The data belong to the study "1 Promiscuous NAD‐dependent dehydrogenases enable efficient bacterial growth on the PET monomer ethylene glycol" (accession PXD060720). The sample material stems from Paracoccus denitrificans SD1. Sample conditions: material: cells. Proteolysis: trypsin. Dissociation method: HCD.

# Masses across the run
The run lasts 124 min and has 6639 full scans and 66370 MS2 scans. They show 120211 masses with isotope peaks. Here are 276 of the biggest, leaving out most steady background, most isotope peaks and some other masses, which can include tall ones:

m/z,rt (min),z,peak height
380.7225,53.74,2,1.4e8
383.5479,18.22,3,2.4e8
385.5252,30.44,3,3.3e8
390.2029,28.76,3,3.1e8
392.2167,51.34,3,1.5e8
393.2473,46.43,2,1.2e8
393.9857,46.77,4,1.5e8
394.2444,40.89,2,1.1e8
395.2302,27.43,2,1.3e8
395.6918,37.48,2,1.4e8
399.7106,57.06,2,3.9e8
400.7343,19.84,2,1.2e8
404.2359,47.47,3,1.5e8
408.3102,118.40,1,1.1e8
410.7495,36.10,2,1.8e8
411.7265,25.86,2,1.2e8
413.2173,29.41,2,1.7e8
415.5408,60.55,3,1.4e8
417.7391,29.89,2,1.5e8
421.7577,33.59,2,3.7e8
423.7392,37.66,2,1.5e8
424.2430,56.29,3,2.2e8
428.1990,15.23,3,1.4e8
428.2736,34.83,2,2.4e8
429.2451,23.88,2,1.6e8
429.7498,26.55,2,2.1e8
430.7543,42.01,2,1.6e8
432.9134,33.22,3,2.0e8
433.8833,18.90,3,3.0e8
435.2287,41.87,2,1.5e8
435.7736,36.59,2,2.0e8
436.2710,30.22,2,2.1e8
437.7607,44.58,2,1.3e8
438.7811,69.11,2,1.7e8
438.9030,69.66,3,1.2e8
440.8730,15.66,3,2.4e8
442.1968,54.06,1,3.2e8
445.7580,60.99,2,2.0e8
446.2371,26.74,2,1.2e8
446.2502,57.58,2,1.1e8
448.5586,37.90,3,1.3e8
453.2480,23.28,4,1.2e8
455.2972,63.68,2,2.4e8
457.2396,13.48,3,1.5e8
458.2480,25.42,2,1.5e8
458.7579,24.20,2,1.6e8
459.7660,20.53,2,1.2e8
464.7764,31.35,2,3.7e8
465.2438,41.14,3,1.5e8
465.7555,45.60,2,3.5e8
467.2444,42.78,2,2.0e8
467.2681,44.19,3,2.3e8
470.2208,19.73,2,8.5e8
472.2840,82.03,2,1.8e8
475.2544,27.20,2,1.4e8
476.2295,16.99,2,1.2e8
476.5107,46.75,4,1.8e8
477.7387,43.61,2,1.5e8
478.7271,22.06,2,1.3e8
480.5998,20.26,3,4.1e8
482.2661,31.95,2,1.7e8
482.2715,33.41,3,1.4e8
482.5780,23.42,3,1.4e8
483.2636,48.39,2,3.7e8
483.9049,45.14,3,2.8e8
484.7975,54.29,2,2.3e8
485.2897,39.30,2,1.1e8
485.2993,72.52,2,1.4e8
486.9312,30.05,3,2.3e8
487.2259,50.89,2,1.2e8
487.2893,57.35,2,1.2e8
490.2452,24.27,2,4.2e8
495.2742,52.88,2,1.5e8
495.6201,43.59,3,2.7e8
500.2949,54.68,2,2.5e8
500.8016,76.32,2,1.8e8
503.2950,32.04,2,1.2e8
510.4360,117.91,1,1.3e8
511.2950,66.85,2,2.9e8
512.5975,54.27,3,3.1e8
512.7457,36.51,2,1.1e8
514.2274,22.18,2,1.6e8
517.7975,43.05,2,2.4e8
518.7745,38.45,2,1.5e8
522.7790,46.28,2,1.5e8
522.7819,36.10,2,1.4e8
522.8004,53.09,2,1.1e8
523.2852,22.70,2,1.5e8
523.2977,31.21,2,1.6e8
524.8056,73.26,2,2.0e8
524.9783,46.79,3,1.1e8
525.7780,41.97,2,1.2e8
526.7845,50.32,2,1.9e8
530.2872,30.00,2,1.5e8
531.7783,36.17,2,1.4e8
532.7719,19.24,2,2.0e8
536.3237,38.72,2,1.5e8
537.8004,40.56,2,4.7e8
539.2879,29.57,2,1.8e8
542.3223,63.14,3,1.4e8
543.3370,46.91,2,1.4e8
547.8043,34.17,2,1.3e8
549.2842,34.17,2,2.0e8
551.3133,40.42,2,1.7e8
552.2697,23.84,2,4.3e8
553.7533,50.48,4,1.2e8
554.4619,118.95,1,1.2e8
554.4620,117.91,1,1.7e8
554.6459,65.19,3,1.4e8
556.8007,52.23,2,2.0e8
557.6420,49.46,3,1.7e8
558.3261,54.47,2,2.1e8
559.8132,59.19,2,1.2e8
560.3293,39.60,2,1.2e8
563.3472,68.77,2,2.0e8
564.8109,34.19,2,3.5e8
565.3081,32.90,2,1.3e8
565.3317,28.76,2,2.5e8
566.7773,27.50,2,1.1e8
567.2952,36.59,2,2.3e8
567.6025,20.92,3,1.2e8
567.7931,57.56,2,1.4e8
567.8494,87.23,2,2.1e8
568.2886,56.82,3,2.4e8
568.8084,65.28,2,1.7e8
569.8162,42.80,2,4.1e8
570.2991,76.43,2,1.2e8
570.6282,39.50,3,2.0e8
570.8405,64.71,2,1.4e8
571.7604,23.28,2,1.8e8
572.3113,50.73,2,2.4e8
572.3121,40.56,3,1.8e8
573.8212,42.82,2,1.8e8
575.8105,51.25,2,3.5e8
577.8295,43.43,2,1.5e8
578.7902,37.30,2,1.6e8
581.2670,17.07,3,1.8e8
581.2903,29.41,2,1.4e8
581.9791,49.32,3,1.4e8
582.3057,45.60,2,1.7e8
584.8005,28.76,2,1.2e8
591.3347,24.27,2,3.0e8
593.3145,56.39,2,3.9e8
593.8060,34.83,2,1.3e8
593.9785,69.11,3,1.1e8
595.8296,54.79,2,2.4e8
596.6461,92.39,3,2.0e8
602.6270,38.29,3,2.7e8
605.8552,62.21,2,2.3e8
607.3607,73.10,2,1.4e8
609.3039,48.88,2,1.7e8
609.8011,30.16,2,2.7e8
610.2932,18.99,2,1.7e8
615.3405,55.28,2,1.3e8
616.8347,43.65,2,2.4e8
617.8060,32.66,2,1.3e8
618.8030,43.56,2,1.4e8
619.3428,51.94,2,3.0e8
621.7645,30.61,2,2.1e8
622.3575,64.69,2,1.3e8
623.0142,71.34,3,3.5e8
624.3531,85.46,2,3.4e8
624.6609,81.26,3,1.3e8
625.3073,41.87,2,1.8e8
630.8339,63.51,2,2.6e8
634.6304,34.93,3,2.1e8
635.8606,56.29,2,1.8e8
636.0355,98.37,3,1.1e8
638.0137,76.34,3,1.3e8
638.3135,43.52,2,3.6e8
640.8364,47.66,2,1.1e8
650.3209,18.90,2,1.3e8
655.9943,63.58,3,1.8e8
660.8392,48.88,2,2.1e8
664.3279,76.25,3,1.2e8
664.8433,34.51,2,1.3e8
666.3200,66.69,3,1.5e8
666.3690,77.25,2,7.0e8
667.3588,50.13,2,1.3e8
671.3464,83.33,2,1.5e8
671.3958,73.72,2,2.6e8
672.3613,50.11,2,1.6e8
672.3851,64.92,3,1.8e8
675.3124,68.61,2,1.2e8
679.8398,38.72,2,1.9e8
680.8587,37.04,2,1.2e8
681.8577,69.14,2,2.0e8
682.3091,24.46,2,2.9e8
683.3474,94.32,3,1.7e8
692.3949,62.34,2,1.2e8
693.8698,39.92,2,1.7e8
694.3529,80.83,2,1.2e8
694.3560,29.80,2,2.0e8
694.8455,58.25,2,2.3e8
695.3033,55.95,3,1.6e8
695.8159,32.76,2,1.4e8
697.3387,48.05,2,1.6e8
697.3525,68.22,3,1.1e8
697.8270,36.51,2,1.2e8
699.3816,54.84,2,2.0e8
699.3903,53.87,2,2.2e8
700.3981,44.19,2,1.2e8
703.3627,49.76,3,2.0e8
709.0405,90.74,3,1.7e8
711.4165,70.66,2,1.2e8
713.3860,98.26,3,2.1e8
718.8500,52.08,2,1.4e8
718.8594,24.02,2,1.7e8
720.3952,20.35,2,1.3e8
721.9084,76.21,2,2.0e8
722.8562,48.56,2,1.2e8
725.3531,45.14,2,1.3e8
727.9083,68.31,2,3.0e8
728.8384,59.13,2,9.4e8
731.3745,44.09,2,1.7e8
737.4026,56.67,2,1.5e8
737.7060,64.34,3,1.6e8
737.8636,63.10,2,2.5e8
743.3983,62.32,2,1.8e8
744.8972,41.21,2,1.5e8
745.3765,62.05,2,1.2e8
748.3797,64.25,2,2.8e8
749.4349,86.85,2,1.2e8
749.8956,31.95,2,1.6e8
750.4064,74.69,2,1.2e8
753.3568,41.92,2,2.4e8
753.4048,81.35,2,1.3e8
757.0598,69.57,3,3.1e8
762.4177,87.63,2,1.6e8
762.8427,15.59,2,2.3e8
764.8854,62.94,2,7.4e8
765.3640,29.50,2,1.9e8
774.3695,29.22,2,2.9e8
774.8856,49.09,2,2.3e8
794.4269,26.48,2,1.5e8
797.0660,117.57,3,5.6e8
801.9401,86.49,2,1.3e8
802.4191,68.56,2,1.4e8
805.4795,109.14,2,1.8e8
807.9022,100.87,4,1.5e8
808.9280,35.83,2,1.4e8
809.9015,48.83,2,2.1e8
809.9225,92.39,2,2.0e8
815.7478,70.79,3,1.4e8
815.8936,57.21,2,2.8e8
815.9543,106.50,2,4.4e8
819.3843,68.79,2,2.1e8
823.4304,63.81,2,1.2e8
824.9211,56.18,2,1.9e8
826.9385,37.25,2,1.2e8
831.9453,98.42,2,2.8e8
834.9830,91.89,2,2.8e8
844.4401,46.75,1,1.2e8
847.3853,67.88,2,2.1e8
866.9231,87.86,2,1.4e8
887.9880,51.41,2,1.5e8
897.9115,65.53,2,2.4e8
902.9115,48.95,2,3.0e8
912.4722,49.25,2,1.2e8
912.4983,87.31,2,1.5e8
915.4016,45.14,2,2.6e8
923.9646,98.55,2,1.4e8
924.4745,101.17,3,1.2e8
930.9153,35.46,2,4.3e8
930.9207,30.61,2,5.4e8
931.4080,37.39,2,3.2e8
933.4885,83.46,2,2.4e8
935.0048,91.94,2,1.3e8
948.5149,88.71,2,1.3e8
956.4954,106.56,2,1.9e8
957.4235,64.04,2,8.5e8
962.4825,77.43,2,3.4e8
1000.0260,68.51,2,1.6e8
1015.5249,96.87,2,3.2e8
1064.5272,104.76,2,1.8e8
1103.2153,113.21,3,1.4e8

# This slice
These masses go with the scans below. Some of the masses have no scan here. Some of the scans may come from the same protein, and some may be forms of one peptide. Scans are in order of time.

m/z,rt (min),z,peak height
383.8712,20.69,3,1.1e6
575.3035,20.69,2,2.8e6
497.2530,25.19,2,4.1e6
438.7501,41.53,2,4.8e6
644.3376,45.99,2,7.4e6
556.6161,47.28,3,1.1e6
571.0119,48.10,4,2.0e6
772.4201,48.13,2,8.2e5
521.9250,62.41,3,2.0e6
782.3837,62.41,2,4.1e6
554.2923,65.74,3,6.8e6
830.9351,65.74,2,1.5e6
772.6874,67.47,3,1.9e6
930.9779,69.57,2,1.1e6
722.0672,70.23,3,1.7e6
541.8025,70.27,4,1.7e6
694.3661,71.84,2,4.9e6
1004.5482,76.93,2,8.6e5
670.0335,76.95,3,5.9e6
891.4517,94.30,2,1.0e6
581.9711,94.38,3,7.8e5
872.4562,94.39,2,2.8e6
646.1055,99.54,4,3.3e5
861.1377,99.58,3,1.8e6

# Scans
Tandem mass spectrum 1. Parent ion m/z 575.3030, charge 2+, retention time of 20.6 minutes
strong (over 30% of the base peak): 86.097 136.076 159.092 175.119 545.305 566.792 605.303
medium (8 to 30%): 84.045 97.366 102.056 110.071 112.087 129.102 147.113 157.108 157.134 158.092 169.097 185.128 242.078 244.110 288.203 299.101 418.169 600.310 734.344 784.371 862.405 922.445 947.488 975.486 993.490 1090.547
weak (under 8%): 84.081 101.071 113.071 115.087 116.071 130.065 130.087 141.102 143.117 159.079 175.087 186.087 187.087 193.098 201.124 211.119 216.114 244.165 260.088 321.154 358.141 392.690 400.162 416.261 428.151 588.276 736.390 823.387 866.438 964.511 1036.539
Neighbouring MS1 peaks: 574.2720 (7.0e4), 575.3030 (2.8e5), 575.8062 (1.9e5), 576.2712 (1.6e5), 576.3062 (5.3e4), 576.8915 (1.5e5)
Best candidate: RAVYDEQLR
ID confidence: 99%
Source protein: DegT/DnrJ/EryC1/StrS aminotransferase (Pden_3557, A1B7Y3)
Identified fragments:
ion	m/z
immonium E-H2O	84.045
immonium L/I	86.097
immonium Q	101.071
immonium E	102.056
immonium R-NH3	112.087
immonium Y	136.076
y1-H2O	157.108
y1-NH3	158.092
y1	175.119
b2-NH3	211.119
y2	288.203
y3	416.261
y4	545.305
precursor-NH3++	566.792
b5-NH3	588.276
b5	605.303
b6	734.344
y6	823.387
b7	862.405
a8	947.488
b8	975.486
y8	993.490

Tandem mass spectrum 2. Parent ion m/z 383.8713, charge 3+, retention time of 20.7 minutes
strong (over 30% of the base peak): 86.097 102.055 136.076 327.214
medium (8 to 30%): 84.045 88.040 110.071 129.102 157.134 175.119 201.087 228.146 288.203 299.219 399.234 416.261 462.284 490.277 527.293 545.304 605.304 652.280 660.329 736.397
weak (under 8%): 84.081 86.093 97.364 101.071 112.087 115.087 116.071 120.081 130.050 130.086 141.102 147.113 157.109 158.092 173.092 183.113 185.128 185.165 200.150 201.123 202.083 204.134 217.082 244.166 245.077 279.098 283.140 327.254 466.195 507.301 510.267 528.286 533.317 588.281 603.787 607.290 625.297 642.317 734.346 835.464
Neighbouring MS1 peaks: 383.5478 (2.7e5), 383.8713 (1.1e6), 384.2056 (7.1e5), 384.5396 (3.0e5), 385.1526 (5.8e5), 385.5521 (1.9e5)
Same neutral mass as scan 1, in a different charge state and at about the same time. The peaks in common include scan 1's b5, b6, y1, y2, y3 and y4.
Best candidate: RAVYDEQLR
ID confidence: 99%
Source protein: DegT/DnrJ/EryC1/StrS aminotransferase (Pden_3557, A1B7Y3)
Identified fragments:
ion	m/z
immonium E-H2O	84.045
immonium L/I	86.097
immonium D	88.040
immonium Q	101.071
immonium E	102.055
immonium R-NH3	112.087
immonium Y	136.076
y1-H2O	157.109
y1-NH3	158.092
y1	175.119
a2	200.150
int. DE-CO	217.082
b2	228.146
int. DE	245.077
int. YD	279.098
y2	288.203
a3	299.219
b3	327.214
y3-NH3	399.234
y3	416.261
a4	462.284
b4	490.277
y4-H2O	527.293
y4	545.304
b5-NH3	588.281
b5	605.304
y5-H2O	642.317
y5	660.329
b6	734.346

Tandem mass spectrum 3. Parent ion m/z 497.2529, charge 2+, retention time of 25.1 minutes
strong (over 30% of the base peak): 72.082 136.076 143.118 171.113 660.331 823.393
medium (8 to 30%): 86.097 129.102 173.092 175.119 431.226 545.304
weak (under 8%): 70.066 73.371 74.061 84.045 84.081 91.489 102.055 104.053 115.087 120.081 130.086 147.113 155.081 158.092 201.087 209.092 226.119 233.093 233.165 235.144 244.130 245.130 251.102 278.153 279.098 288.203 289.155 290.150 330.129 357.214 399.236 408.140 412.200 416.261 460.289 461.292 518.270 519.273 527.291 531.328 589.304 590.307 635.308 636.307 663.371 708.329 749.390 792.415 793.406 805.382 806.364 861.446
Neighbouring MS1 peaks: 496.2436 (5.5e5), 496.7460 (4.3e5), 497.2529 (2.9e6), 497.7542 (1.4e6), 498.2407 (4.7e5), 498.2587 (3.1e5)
Relative to scan 1, the neutral mass is about 156.10 Da lighter. Recurring here: scan 1's y1, y2, y3, y4 and y6.
Best candidate: AVYDEQLR
ID confidence: 99%
Source protein: DegT/DnrJ/EryC1/StrS aminotransferase (Pden_3557, A1B7Y3)
Identified fragments:
ion	m/z
immonium V	72.082
immonium E-H2O	84.045
immonium L/I	86.097
immonium E	102.055
immonium Y	136.076
a2	143.118
y1-NH3	158.092
b2	171.113
y1	175.119
int. YD-CO	251.102
int. YD	279.098
y2	288.203
y3-NH3	399.236
int. YDE	408.140
y6++	412.200
y3	416.261
y4-H2O	527.291
y4	545.304
y5	660.331
y6-H2O	805.382
y6-NH3	806.364
y6	823.393

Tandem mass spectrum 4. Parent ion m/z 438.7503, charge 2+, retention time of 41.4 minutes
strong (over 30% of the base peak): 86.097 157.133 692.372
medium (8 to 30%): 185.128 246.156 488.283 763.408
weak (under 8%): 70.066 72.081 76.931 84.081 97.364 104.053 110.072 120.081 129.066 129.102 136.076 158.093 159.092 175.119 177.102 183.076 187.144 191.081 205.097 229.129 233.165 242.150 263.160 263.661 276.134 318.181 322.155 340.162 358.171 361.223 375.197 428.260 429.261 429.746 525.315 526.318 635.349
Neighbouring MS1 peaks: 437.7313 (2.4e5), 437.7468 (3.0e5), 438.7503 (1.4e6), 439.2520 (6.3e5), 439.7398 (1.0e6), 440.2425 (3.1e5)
Best candidate: LAGFIEAR
ID confidence: 99%
Source protein: DegT/DnrJ/EryC1/StrS aminotransferase (Pden_3557, A1B7Y3)
Identified fragments:
ion	m/z
immonium L/I	86.097
immonium F	120.081
int. AG	129.066
a2	157.133
y1-NH3	158.093
y1	175.119
int. GF-CO	177.102
b2	185.128
int. GF	205.097
y2-NH3	229.129
b3	242.150
y2	246.156
int. AGF	276.134
y5++	318.181
y3-NH3	358.171
y3	375.197
precursor-H2O++	429.746
y4	488.283
y5	635.349
y6	692.372
y7	763.408

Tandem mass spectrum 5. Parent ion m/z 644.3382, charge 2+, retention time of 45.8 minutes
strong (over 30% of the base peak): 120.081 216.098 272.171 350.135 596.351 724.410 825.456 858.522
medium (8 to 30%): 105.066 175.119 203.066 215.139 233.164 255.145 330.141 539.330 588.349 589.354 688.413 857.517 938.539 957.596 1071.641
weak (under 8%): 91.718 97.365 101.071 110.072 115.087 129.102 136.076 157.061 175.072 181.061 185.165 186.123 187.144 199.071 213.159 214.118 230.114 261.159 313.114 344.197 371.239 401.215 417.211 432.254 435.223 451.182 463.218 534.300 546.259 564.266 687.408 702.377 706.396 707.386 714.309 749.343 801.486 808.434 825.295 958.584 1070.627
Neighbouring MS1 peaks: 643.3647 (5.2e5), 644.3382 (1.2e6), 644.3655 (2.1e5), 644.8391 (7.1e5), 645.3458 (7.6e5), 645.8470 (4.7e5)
Best candidate: SDFITQGPAVPR
ID confidence: 99%
Source protein: DegT/DnrJ/EryC1/StrS aminotransferase (Pden_3557, A1B7Y3)
Identified fragments:
ion	m/z
immonium Q	101.071
immonium F	120.081
a2	175.072
y1	175.119
int. IT-CO	187.144
b2	203.066
int. IT	215.139
int. TQ	230.114
int. FI-CO	233.164
y2-NH3	255.145
int. FI	261.159
y2	272.171
b3	350.135
y3	371.239
a4	435.223
b4	463.218
y10-H2O++	534.300
y5	539.330
b5-H2O	546.259
b5	564.266
y6	596.351
y7-NH3	707.386
y7	724.410
b7	749.343
y8-NH3	808.434
y8	825.456
y9	938.539

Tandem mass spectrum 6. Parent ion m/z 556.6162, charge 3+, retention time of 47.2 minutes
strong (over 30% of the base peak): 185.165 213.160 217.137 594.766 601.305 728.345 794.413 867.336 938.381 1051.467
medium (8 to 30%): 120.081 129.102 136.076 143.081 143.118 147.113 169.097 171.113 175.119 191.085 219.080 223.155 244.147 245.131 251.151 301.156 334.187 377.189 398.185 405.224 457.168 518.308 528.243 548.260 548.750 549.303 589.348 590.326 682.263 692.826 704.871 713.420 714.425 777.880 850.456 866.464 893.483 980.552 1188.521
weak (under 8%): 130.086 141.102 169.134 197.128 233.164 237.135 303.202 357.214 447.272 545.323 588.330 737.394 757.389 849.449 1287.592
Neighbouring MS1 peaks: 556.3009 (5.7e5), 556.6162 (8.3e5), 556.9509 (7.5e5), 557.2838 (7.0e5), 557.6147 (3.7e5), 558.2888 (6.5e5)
Best candidate: IVAPVHLAGQSCDMAR
ID confidence: 90%
Source protein: DegT/DnrJ/EryC1/StrS aminotransferase (Pden_3557, A1B7Y3)
Identified fragments:
ion	m/z
int. AP-CO	141.102
int. VA-CO	143.118
int. AP	169.097
int. PV-CO	169.134
int. VA	171.113
y1	175.119
a2	185.165
int. PV	197.128
b2	213.160
int. HL-CO	223.155
int. VH	237.135
int. HL	251.151
int. PVH	334.187
int. APVH	405.224
int. PVHL	447.272
int. PVHLA	518.308
y11++	594.766
y6	682.263
y13++	692.826
y14++	728.345
y15++	777.880
y8	867.336
y9	938.381
y10	1051.467
y11	1188.521
y12	1287.592

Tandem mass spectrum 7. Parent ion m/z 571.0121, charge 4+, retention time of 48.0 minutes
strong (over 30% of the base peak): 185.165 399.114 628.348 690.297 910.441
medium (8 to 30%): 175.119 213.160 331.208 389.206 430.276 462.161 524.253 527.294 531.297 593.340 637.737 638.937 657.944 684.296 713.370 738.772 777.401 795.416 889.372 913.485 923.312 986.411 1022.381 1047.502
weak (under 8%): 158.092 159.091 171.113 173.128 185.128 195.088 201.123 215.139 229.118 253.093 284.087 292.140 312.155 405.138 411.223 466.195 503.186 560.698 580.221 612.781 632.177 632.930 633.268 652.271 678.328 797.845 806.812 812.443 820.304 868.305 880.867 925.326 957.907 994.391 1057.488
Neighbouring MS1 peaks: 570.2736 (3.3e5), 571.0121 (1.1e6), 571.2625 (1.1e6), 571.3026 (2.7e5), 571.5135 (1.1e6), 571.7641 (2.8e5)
Best candidate: unidentified

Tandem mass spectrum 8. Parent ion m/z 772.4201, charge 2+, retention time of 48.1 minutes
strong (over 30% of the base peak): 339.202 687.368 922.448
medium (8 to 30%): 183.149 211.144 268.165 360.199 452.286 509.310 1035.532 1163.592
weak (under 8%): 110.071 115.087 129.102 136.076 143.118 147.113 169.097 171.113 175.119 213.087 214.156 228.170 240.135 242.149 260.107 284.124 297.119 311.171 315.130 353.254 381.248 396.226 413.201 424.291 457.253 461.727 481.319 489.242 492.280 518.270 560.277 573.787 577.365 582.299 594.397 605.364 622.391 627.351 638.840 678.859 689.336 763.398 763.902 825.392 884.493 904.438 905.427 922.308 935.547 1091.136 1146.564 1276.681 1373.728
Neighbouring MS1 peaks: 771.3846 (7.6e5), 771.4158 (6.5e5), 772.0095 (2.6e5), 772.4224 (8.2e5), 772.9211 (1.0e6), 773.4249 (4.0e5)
Best candidate: GLPLQLPHQAEGQR
ID confidence: 99%
Source protein: DegT/DnrJ/EryC1/StrS aminotransferase (Pden_3557, A1B7Y3)
Identified fragments:
ion	m/z
immonium H	110.071
a2	143.118
b2	171.113
y1	175.119
int. LP-CO	183.149
int. LP	211.144
int. LQ-CO	214.156
int. LQ	242.149
b3	268.165
int. EGQ-H2O	297.119
int. EGQ	315.130
int. PLQ	339.202
a4	353.254
y3	360.199
b4	381.248
y7++	413.201
int. LPLQ	452.286
y8++	461.727
y4	489.242
b5-NH3	492.280
b5	509.310
y9++	518.270
y5	560.277
y10-NH3++	573.787
y10++	582.299
a6	594.397
b6-NH3	605.364
b6	622.391
y11++	638.840
y12-NH3++	678.859
y12++	687.368
precursor-NH3++	763.902
y7	825.392
y8-H2O	904.438
y8-NH3	905.427
y8	922.448
y9	1035.532
y10-NH3	1146.564
y10	1163.592
y11	1276.681
y12	1373.728

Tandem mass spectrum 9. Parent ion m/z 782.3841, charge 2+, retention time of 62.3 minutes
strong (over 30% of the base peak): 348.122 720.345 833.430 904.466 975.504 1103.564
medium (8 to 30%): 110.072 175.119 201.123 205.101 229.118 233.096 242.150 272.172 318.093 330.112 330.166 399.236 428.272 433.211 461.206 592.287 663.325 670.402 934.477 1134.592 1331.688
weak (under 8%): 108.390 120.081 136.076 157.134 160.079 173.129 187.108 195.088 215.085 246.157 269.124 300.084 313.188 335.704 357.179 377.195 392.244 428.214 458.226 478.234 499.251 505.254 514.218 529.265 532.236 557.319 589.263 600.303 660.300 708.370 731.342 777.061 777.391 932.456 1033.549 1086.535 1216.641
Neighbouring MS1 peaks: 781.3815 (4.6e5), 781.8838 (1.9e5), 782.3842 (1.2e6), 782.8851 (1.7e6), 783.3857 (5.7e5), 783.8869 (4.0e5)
Best candidate: MTDLQAALGASQMAR
ID confidence: 99%
Source protein: DegT/DnrJ/EryC1/StrS aminotransferase (Pden_3557, A1B7Y3)
Identified fragments:
ion	m/z
y1	175.119
int. DL-CO	201.123
a2	205.101
b2-H2O	215.085
int. DL	229.118
b2	233.096
int. LQ	242.150
y2	246.157
int. LQA	313.188
b3-H2O	330.112
int. TDL	330.166
b3	348.122
int. DLQ	357.179
y3	377.195
int. DLQA	428.214
a4	433.211
int. TDLQ	458.226
b4	461.206
y4	505.254
b5	589.263
y5	592.287
b6	660.300
y6	663.325
y7	720.345
b7	731.342
y8	833.430
y9	904.466
y10	975.504
y11-NH3	1086.535
y11	1103.564
y12	1216.641

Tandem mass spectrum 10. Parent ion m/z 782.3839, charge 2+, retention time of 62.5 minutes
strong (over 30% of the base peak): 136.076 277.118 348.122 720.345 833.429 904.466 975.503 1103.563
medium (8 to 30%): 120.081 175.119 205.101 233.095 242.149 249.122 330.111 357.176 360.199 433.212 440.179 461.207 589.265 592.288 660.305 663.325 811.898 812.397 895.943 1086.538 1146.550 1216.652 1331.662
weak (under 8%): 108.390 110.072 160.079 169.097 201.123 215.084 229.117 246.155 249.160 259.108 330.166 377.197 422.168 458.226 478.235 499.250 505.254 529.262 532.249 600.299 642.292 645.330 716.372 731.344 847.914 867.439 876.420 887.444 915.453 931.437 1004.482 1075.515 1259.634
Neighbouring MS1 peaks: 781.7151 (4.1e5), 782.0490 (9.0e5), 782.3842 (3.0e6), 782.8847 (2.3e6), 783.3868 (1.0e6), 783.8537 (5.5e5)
Same precursor as scan 9 and at about the same time. Shared peaks include that scan's y5, y6, y7, y8, y9, y10, y11 and y12.
Best candidate: MTDLQAALGASQMAR
ID confidence: 99%
Source protein: DegT/DnrJ/EryC1/StrS aminotransferase (Pden_3557, A1B7Y3)
Identified fragments:
ion	m/z
y1	175.119
int. DL-CO	201.123
a2	205.101
b2-H2O	215.084
int. DL	229.117
b2	233.095
int. LQ	242.149
y2	246.155
b3-H2O	330.111
int. TDL	330.166
b3	348.122
int. DLQ	357.176
y3	377.197
a4	433.212
int. TDLQ	458.226
b4	461.207
y4	505.254
b5	589.265
y5	592.288
b6-H2O	642.292
b6	660.305
y6	663.325
y7	720.345
b7	731.344
y8	833.429
y9-NH3	887.444
y9	904.466
y10	975.503
y11-NH3	1086.538
y11	1103.563
y12	1216.652
y13	1331.662

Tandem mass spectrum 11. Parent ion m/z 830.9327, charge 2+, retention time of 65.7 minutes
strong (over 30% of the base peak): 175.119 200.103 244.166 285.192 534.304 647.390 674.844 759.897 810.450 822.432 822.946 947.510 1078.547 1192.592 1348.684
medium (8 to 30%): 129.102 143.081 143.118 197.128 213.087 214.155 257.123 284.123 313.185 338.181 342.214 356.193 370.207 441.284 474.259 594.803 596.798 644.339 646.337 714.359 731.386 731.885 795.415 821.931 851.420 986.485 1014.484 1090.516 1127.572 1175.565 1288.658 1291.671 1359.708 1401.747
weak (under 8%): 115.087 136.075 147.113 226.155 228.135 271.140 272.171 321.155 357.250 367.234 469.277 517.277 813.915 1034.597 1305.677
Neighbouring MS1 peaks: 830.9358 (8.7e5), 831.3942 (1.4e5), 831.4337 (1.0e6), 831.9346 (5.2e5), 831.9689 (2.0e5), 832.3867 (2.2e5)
Best candidate: AAGIGVNMHYLPVYR
ID confidence: 99%
Source protein: DegT/DnrJ/EryC1/StrS aminotransferase (Pden_3557, A1B7Y3)
Identified fragments:
ion	m/z
a2	115.087
immonium Y	136.075
b2	143.081
y1	175.119
int. PV	197.128
b3	200.103
int. GIG	228.135
int. GVN	271.140
a4	285.192
b4	313.185
y2-NH3	321.155
y2	338.181
a5	342.214
b5	370.207
a6	441.284
b6	469.277
y7++	474.259
y4-NH3	517.277
y4	534.304
y9++	596.798
y10++	646.337
y5	647.390
y11++	674.844
b8	714.359
y12++	731.386
y12++ isotope	731.885
y13++	759.897
y14++	795.415
y6	810.450
precursor-H2O++	821.931
b9	851.420
y7	947.510
a10	986.485
b10	1014.484
y8	1078.547
b11	1127.572
y9-NH3	1175.565
y9	1192.592
y10	1291.671
b13-H2O	1305.677
y11	1348.684

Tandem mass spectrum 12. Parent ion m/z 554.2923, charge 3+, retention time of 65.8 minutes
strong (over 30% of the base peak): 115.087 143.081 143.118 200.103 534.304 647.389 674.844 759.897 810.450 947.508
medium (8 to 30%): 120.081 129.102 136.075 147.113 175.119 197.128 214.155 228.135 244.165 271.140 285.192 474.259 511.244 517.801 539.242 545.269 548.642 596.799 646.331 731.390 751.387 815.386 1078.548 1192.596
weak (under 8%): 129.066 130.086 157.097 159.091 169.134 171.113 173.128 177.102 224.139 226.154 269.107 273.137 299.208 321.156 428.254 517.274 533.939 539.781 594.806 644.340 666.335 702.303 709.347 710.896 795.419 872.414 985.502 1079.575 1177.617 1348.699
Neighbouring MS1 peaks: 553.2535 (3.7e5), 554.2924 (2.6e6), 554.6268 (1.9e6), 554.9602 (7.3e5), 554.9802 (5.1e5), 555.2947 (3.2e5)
Same neutral mass as scan 11, at another charge and at about the same time. Shared peaks include scan 11's y8, y9, y9++, y10++, y11++, y12++, y13++ and y14++.
Best candidate: AAGIGVNMHYLPVYR
ID confidence: 99%
Source protein: DegT/DnrJ/EryC1/StrS aminotransferase (Pden_3557, A1B7Y3)
Identified fragments:
ion	m/z
a2	115.087
int. AG	129.066
int. GV-CO	129.102
immonium Y	136.075
b2	143.081
int. GI-CO	143.118
int. GV	157.097
int. PV-CO	169.134
int. GI	171.113
y1	175.119
int. PV	197.128
b3	200.103
int. GIG	228.135
int. MH	269.107
int. GVN	271.140
y2-NH3	321.156
y7++	474.259
y4-NH3	517.274
y4	534.304
y8++	539.781
y9++	596.799
y10++	646.331
y5	647.389
y11-NH3++	666.335
y11++	674.844
y12++	731.390
y13-NH3++	751.387
y13++	759.897
y14++	795.419
y6	810.450
y7	947.508
y8	1078.548
y9	1192.596

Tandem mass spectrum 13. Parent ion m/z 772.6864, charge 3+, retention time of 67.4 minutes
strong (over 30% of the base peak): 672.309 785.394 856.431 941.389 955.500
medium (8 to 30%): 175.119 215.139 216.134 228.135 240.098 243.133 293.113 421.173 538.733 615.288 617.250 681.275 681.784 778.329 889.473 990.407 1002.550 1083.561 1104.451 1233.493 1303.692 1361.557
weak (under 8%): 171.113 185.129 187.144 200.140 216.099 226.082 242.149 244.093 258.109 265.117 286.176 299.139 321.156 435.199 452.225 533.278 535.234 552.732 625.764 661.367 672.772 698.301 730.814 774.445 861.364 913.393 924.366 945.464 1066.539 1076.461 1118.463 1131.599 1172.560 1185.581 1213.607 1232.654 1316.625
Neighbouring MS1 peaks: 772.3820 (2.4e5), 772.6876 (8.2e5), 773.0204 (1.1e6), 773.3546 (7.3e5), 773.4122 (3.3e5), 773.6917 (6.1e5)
Best candidate: NEPHGGWYYEQVALGYNYR
ID confidence: 99%
Source protein: DegT/DnrJ/EryC1/StrS aminotransferase (Pden_3557, A1B7Y3)
Identified fragments:
ion	m/z
int. VA	171.113
y1	175.119
int. AL	185.129
int. QV-CO	200.140
a2	216.099
b2-H2O	226.082
int. QV	228.135
int. EQ-H2O	240.098
int. ALG	242.149
b2	244.093
int. EQ	258.109
int. YE-CO	265.117
int. YE	293.113
y2-NH3	321.156
int. YEQ	421.173
y3-NH3	435.199
y3	452.225
b9++	552.732
y4	615.288
b10++	617.250
y5	672.309
b11-NH3++	672.772
b11++	681.275
int. PHGGWY	698.301
b12++	730.814
b7	778.329
y6	785.394
y7	856.431
a8	913.393
b8-NH3	924.366
b8	941.389
y8	955.500
y9-NH3	1066.539
a9	1076.461
y9	1083.561
b9	1104.451
b10	1233.493
b11	1361.557
Likely interfering peptide: IEATEIDISALSAGR, 2+, precursor 773.41. Ions: b2 243.133, y7 661.367, y8 774.445, y9 889.473, y11 1131.599, y12 1232.654, y13 1303.692

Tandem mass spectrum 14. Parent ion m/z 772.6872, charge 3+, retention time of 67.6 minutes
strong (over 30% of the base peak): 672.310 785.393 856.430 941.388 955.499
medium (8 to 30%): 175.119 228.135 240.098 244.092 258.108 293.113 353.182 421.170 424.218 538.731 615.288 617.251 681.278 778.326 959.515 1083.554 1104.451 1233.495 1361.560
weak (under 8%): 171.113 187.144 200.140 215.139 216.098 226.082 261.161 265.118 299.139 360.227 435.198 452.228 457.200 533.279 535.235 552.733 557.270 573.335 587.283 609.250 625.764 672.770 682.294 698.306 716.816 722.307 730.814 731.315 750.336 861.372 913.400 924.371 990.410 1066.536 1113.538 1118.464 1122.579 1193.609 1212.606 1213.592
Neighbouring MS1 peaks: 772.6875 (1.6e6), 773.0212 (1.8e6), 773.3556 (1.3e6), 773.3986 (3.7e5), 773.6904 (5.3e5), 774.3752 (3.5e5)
Same precursor as scan 13 and at about the same time. Recurring here: that scan's y1, y3, y4, y5, y6, y7, y8 and y9.
Best candidate: NEPHGGWYYEQVALGYNYR
ID confidence: 99%
Source protein: DegT/DnrJ/EryC1/StrS aminotransferase (Pden_3557, A1B7Y3)
Identified fragments:
ion	m/z
int. VA	171.113
y1	175.119
int. QV-CO	200.140
a2	216.098
b2-H2O	226.082
int. QV	228.135
int. EQ-H2O	240.098
b2	244.092
int. EQ	258.108
int. YE-CO	265.118
int. YE	293.113
int. YEQ	421.170
y3-NH3	435.198
y3	452.228
b9++	552.733
y4	615.288
b10++	617.251
y5	672.310
b11-NH3++	672.770
b11++	681.278
int. PHGGWY	698.306
b12-NH3++	722.307
b12++	730.814
b12++ isotope	731.315
a7	750.336
b7	778.326
y6	785.393
y7	856.430
a8	913.400
b8-NH3	924.371
b8	941.388
y8	955.499
y9-NH3	1066.536
y9	1083.554
b9	1104.451
y10	1212.606
b10	1233.495
b11	1361.560

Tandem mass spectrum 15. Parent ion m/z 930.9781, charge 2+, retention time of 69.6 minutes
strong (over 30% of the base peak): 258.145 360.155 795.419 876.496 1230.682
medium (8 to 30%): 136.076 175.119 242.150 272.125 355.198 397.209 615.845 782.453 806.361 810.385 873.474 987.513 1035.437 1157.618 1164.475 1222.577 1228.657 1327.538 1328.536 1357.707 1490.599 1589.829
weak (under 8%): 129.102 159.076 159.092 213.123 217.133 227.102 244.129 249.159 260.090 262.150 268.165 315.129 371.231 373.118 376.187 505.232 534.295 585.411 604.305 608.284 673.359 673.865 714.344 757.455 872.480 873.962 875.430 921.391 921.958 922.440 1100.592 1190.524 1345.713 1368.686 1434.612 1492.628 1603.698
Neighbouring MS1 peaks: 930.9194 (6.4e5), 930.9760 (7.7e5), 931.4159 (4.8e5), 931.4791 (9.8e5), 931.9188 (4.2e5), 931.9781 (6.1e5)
Best candidate: no confident match
Part of the spectrum fits: TGVIYYENDSDVNESR, 2+, precursor 930.92. Ions: b2 159.076, y1 175.119, b3 258.145, y2 262.150, b4 371.231, y4 505.232, b5 534.295, y5 604.305, y7 806.361, y8 921.391, y9 1035.437, y10 1164.475, y11 1327.538, y12 1490.599, y13 1603.698

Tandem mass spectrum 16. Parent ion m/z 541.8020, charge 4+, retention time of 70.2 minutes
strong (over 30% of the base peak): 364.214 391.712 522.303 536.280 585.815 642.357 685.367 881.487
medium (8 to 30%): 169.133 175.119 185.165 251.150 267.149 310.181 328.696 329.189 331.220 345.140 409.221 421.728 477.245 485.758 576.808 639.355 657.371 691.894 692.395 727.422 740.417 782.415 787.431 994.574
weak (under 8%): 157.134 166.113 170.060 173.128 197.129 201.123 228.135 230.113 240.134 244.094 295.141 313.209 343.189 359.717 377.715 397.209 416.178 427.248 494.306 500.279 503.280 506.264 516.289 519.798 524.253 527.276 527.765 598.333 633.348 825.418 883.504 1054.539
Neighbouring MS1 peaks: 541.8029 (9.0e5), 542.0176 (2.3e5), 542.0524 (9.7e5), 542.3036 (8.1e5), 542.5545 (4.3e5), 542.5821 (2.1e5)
Best candidate: SALHLYPVLVTQDAPLDRR
ID confidence: 99%
Source protein: DegT/DnrJ/EryC1/StrS aminotransferase (Pden_3557, A1B7Y3)
Identified fragments:
ion	m/z
y2++	166.113
int. PV-CO	169.133
int. VT-CO	173.128
y1	175.119
int. PV	197.129
int. VT	201.123
int. TQ	230.113
int. QD	244.094
int. LH	251.150
y2-H2O	313.209
y5++	328.696
y2	331.220
b6++	343.189
int. TQD	345.140
y6++	364.214
b7++	391.712
int. DAPL	397.209
b4	409.221
int. TQDA	416.178
y7++	421.728
y8-NH3++	477.245
y8++	485.758
a5	494.306
b5	522.303
y9-H2O++	527.276
y9-NH3++	527.765
y9++	536.280
y10-H2O++	576.808
y10++	585.815
y11-H2O++	633.348
y5-NH3	639.355
y11++	642.357
a6	657.371
b6	685.367
y12++	691.894
y12++ isotope	692.395
y6	727.422
y13++	740.417
b7	782.415
y7-NH3	825.418
b8	881.487
b9	994.574

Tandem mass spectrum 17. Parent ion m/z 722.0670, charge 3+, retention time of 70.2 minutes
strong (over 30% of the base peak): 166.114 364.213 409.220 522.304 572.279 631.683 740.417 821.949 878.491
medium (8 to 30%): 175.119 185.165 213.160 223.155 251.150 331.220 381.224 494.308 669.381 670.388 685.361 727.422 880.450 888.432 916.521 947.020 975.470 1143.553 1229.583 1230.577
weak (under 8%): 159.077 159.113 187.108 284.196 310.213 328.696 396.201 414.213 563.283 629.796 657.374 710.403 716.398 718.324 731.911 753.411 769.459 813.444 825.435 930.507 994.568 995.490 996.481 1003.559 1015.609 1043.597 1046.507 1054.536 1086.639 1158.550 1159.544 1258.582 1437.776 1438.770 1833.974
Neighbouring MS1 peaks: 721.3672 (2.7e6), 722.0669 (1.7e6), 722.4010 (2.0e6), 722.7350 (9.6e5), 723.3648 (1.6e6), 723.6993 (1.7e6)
Same neutral mass as scan 16, at another charge and at about the same time. The peaks in common include that scan's b9, y1, y2, y2++, y5++, y6, y6++ and y13++.
Best candidate: SALHLYPVLVTQDAPLDRR
ID confidence: 99%
Source protein: DegT/DnrJ/EryC1/StrS aminotransferase (Pden_3557, A1B7Y3)
Identified fragments:
ion	m/z
b2	159.077
y2++	166.114
y1	175.119
int. VL-CO	185.165
int. VL	213.160
int. LH-CO	223.155
int. LH	251.150
int. PVL	310.213
y5++	328.696
y2	331.220
y6++	364.213
a4	381.224
b4	409.220
int. HLY	414.213
a5	494.308
b5	522.304
y16+++	631.683
a6	657.374
y17+++	669.381
b6	685.361
precursor-NH3+++	716.398
y6	727.422
y13-NH3++	731.911
y13++	740.417
y14++	821.949
y15++	878.491
y16++	947.020
b9	994.568
y17++	1003.559
y9-NH3	1054.536
b13	1437.776
b13 isotope	1438.770
b17	1833.974

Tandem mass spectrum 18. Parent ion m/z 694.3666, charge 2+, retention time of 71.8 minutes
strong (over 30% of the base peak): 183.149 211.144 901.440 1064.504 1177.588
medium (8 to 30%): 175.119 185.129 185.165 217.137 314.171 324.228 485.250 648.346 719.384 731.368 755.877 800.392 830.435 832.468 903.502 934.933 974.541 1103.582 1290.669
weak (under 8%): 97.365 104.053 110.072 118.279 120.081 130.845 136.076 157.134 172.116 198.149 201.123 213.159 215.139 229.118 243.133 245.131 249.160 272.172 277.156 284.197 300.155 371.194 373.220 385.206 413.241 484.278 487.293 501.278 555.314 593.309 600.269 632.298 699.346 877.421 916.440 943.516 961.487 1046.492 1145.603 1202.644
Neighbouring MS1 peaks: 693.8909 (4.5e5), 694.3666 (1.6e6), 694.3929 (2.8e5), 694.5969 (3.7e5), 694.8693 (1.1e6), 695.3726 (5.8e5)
Best candidate: PIIYTTVDFYR
ID confidence: 90%
Source protein: Glycoside hydrolase, family 25 (Pden_2185, A1B433)
Identified fragments:
ion	m/z
immonium F	120.081
immonium Y	136.076
y1	175.119
a2	183.149
int. TV	201.123
b2	211.144
int. IY-CO	249.160
int. IY	277.156
b3	324.228
y3	485.250
b4	487.293
y5	699.346
y6	800.392
y7	901.440
y8-H2O	1046.492
y8	1064.504
y9	1177.588
y10	1290.669

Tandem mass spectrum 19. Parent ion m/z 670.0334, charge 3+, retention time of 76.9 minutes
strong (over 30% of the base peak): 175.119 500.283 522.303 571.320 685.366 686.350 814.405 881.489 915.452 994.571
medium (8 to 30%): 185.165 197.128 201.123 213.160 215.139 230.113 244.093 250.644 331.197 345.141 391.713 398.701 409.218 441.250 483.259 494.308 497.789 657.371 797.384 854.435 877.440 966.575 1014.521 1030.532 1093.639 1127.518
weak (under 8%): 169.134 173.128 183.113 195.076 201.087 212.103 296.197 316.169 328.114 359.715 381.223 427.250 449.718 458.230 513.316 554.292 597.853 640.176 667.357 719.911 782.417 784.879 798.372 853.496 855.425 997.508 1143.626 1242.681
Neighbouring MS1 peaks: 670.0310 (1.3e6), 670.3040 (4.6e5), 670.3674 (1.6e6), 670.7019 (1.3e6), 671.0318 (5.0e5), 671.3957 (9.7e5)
Relative to scan 16, this peptide measures about 156.10 Da lighter. The peaks in common include that scan's b4, b5, b6, b7, b7++, b8, b9 and y1. Moved by the same mass, divided by the ion's charge: scan 16's y5++ to 250.644 (y4++ here), y6 to 571.320 (y5 here), y9++ to 458.230 (y8++ here).
Best candidate: SALHLYPVLVTQDAPLDR
ID confidence: 99%
Source protein: DegT/DnrJ/EryC1/StrS aminotransferase (Pden_3557, A1B7Y3)
Identified fragments:
ion	m/z
int. PV-CO	169.134
int. VT-CO	173.128
y1	175.119
int. VT-H2O	183.113
int. VL-CO	185.165
int. PV	197.128
int. VT	201.123
int. TQ-H2O	212.103
int. VL	213.160
int. TQ	230.113
int. QD	244.093
y4++	250.644
int. TQD	345.141
a4	381.223
b7++	391.713
y7-H2O++	398.701
b4	409.218
b8++	441.250
y8-NH3++	449.718
y8++	458.230
y4-NH3	483.259
a5	494.308
b9++	497.789
y4	500.283
b5	522.303
y5-NH3	554.292
y5	571.320
b11++	597.853
a6	657.371
b6-H2O	667.357
b6	685.366
y6	686.350
b7	782.417
y7-NH3	797.384
y7	814.405
a8	853.496
b8	881.489
y8	915.452
a9	966.575
b9	994.571
y9	1014.521
b10	1093.639

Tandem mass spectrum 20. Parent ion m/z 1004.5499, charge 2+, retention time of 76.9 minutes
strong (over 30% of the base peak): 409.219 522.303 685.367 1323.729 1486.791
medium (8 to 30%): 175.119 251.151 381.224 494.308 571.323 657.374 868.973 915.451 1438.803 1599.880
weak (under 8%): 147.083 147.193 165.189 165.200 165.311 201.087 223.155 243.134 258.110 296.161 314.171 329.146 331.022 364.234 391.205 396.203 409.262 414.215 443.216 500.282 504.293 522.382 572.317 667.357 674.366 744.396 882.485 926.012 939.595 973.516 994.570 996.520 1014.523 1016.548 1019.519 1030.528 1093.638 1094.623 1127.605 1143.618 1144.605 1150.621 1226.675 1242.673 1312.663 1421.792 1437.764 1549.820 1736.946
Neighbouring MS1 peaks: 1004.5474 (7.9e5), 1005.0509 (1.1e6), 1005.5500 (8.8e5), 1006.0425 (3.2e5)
Same neutral mass as scan 19, at another charge and at about the same time. Recurring here: scan 19's b6, b9, b10, y1, y4, y5, y8 and y9.
Best candidate: SALHLYPVLVTQDAPLDR
ID confidence: 99%
Source protein: DegT/DnrJ/EryC1/StrS aminotransferase (Pden_3557, A1B7Y3)
Identified fragments:
ion	m/z
y1	175.119
int. LH-CO	223.155
int. LH	251.151
int. LHL	364.234
a4	381.224
b4-H2O	391.205
b4	409.219
int. HLY	414.215
a5	494.308
y4	500.282
b5-H2O	504.293
b5	522.303
y5	571.323
a6	657.374
b6-H2O	667.357
b6	685.367
y15++	868.973
y8	915.451
b9	994.570
y9-H2O	996.520
y9	1014.523
b10	1093.638
y10	1127.605
y11	1226.675
y12	1323.729
b13	1437.764
y13	1486.791
y14	1599.880
y15	1736.946

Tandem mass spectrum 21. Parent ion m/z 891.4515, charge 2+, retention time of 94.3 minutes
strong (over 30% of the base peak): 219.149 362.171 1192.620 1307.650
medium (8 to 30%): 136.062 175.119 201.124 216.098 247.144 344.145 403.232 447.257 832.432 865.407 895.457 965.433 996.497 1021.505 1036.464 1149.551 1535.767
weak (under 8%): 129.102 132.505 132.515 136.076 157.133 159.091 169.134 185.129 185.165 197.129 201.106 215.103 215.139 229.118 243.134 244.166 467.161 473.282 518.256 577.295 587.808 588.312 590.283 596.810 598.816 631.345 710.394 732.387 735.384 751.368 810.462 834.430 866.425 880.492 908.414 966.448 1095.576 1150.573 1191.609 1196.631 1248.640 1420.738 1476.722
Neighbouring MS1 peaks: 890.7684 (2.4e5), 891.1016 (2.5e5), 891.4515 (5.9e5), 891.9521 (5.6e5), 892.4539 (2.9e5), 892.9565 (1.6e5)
Best candidate: FVDIDPVTYTLDLDR
ID confidence: 99%
Source protein: DegT/DnrJ/EryC1/StrS aminotransferase (Pden_3557, A1B7Y3)
Identified fragments:
ion	m/z
immonium Y	136.076
int. PV-CO	169.134
y1	175.119
int. PV	197.129
int. VT	201.124
int. VD	215.103
int. TL	215.139
a2	219.149
int. DI	229.118
b2	247.144
int. DID	344.145
b3	362.171
y3	403.232
y4	518.256
y10-H2O++	587.808
y10-NH3++	588.312
b5	590.283
y10++	596.810
y5	631.345
y6	732.387
y7	895.457
y8	996.497
y9	1095.576
y10	1192.620
y11	1307.650
y12	1420.738
y13	1535.767

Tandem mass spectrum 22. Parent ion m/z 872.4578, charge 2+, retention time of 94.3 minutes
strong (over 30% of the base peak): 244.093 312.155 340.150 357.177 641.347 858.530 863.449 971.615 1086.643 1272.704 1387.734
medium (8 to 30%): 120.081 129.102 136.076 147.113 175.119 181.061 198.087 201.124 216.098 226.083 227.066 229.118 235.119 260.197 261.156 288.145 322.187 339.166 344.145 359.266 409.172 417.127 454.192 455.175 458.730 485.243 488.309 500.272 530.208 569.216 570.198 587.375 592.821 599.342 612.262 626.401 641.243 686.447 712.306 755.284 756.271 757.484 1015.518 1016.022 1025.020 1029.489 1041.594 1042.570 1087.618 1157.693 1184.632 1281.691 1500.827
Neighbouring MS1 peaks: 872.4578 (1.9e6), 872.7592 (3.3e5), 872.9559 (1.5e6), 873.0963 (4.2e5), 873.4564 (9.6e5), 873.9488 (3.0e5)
Best candidate: QDIDDADITAVVEVLK
ID confidence: 99%
Source protein: DegT/DnrJ/EryC1/StrS aminotransferase (Pden_3557, A1B7Y3)
Identified fragments:
ion	m/z
y1-H2O	129.102
y1	147.113
int. DI-CO	201.124
a2	216.098
b2-H2O	226.083
b2-NH3	227.066
int. DI	229.118
b2	244.093
y2	260.197
b3-H2O	339.166
b3-NH3	340.150
int. DID	344.145
b3	357.177
y3	359.266
int. DDAD	417.127
b4-H2O	454.192
b4-NH3	455.175
y4	488.309
b5-H2O	569.216
y5	587.375
b6-NH3	641.243
y6	686.447
b7-H2O	755.284
b7-NH3	756.271
y7	757.484
y8	858.530
precursor-H2O++	863.449
y9	971.615
y10	1086.643
y12	1272.704
y13	1387.734
y14	1500.827

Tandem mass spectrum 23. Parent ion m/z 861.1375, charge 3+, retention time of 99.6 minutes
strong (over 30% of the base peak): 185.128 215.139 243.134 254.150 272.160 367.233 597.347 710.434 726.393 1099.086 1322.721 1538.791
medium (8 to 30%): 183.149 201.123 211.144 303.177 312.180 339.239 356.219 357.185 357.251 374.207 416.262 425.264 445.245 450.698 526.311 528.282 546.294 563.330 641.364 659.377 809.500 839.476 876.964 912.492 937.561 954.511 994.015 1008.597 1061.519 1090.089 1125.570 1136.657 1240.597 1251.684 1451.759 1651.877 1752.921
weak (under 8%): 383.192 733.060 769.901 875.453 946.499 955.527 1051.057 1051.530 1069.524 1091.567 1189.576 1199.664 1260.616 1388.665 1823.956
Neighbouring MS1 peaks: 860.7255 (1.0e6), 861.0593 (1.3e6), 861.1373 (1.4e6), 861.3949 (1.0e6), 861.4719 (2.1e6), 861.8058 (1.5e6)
Best candidate: ALSIPLYATLSEADQAQVIATLHR
ID confidence: 99%
Source protein: DegT/DnrJ/EryC1/StrS aminotransferase (Pden_3557, A1B7Y3)
Identified fragments:
ion	m/z
int. IP-CO	183.149
b2	185.128
int. LS	201.123
int. IP	211.144
int. TL	215.139
b3-H2O	254.150
b3	272.160
y2	312.180
b4-H2O	367.233
int. PLY	374.207
y3	425.264
int. PLYA	445.245
y4	526.311
int. PLYAT	546.294
y5	597.347
int. PLYATL	659.377
y6	710.434
y13++	726.393
y14++	769.901
y7	809.500
y16++	876.964
y17++	912.492
y8	937.561
y18++	994.015
y9	1008.597
y20-H2O++	1090.089
y20++	1099.086
y10	1136.657
y11	1251.684
y12	1322.721
y13	1451.759
y14	1538.791
y15	1651.877
y16	1752.921
y17	1823.956

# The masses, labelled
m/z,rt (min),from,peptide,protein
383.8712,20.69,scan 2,RAVYDEQLR,DegT/DnrJ/EryC1/StrS aminotransferase (A1B7Y3)
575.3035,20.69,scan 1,RAVYDEQLR,DegT/DnrJ/EryC1/StrS aminotransferase (A1B7Y3)
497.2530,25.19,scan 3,AVYDEQLR,DegT/DnrJ/EryC1/StrS aminotransferase (A1B7Y3)
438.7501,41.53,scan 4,LAGFIEAR,DegT/DnrJ/EryC1/StrS aminotransferase (A1B7Y3)
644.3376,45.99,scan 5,SDFITQGPAVPR,DegT/DnrJ/EryC1/StrS aminotransferase (A1B7Y3)
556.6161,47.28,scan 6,IVAPVHLAGQSCDMAR,DegT/DnrJ/EryC1/StrS aminotransferase (A1B7Y3)
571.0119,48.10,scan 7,no label,-
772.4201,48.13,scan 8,GLPLQLPHQAEGQR,DegT/DnrJ/EryC1/StrS aminotransferase (A1B7Y3)
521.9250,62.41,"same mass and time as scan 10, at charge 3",MTDLQAALGASQMAR,DegT/DnrJ/EryC1/StrS aminotransferase (A1B7Y3)
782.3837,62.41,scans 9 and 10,MTDLQAALGASQMAR,DegT/DnrJ/EryC1/StrS aminotransferase (A1B7Y3)
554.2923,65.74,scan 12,AAGIGVNMHYLPVYR,DegT/DnrJ/EryC1/StrS aminotransferase (A1B7Y3)
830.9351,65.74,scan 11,AAGIGVNMHYLPVYR,DegT/DnrJ/EryC1/StrS aminotransferase (A1B7Y3)
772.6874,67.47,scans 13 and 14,NEPHGGWYYEQVALGYNYR,DegT/DnrJ/EryC1/StrS aminotransferase (A1B7Y3)
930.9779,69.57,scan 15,no label,-
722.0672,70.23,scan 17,SALHLYPVLVTQDAPLDRR,DegT/DnrJ/EryC1/StrS aminotransferase (A1B7Y3)
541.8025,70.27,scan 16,SALHLYPVLVTQDAPLDRR,DegT/DnrJ/EryC1/StrS aminotransferase (A1B7Y3)
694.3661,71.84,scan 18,PIIYTTVDFYR,"Glycoside hydrolase, family 25 (A1B433)"
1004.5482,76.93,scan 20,SALHLYPVLVTQDAPLDR,DegT/DnrJ/EryC1/StrS aminotransferase (A1B7Y3)
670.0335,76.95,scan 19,SALHLYPVLVTQDAPLDR,DegT/DnrJ/EryC1/StrS aminotransferase (A1B7Y3)
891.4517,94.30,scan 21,FVDIDPVTYTLDLDR,DegT/DnrJ/EryC1/StrS aminotransferase (A1B7Y3)
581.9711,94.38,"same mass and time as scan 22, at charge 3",QDIDDADITAVVEVLK,DegT/DnrJ/EryC1/StrS aminotransferase (A1B7Y3)
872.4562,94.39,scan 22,QDIDDADITAVVEVLK,DegT/DnrJ/EryC1/StrS aminotransferase (A1B7Y3)
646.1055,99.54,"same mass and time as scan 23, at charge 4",ALSIPLYATLSEADQAQVIATLHR,DegT/DnrJ/EryC1/StrS aminotransferase (A1B7Y3)
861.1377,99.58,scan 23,ALSIPLYATLSEADQAQVIATLHR,DegT/DnrJ/EryC1/StrS aminotransferase (A1B7Y3)

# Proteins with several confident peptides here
- Scans 1, 2, 3, 4, 5, 6, 8, 9, 10, 11, 12, 13, 14, 16, 17, 19, 20, 21, 22 and 23: 14 peptides of DegT/DnrJ/EryC1/StrS aminotransferase (Pden_3557, A1B7Y3). These scans cover residues 7-34, 96-110, 127-142, 226-267, 271-312, 320-334 and 358-381 of its 384 residues.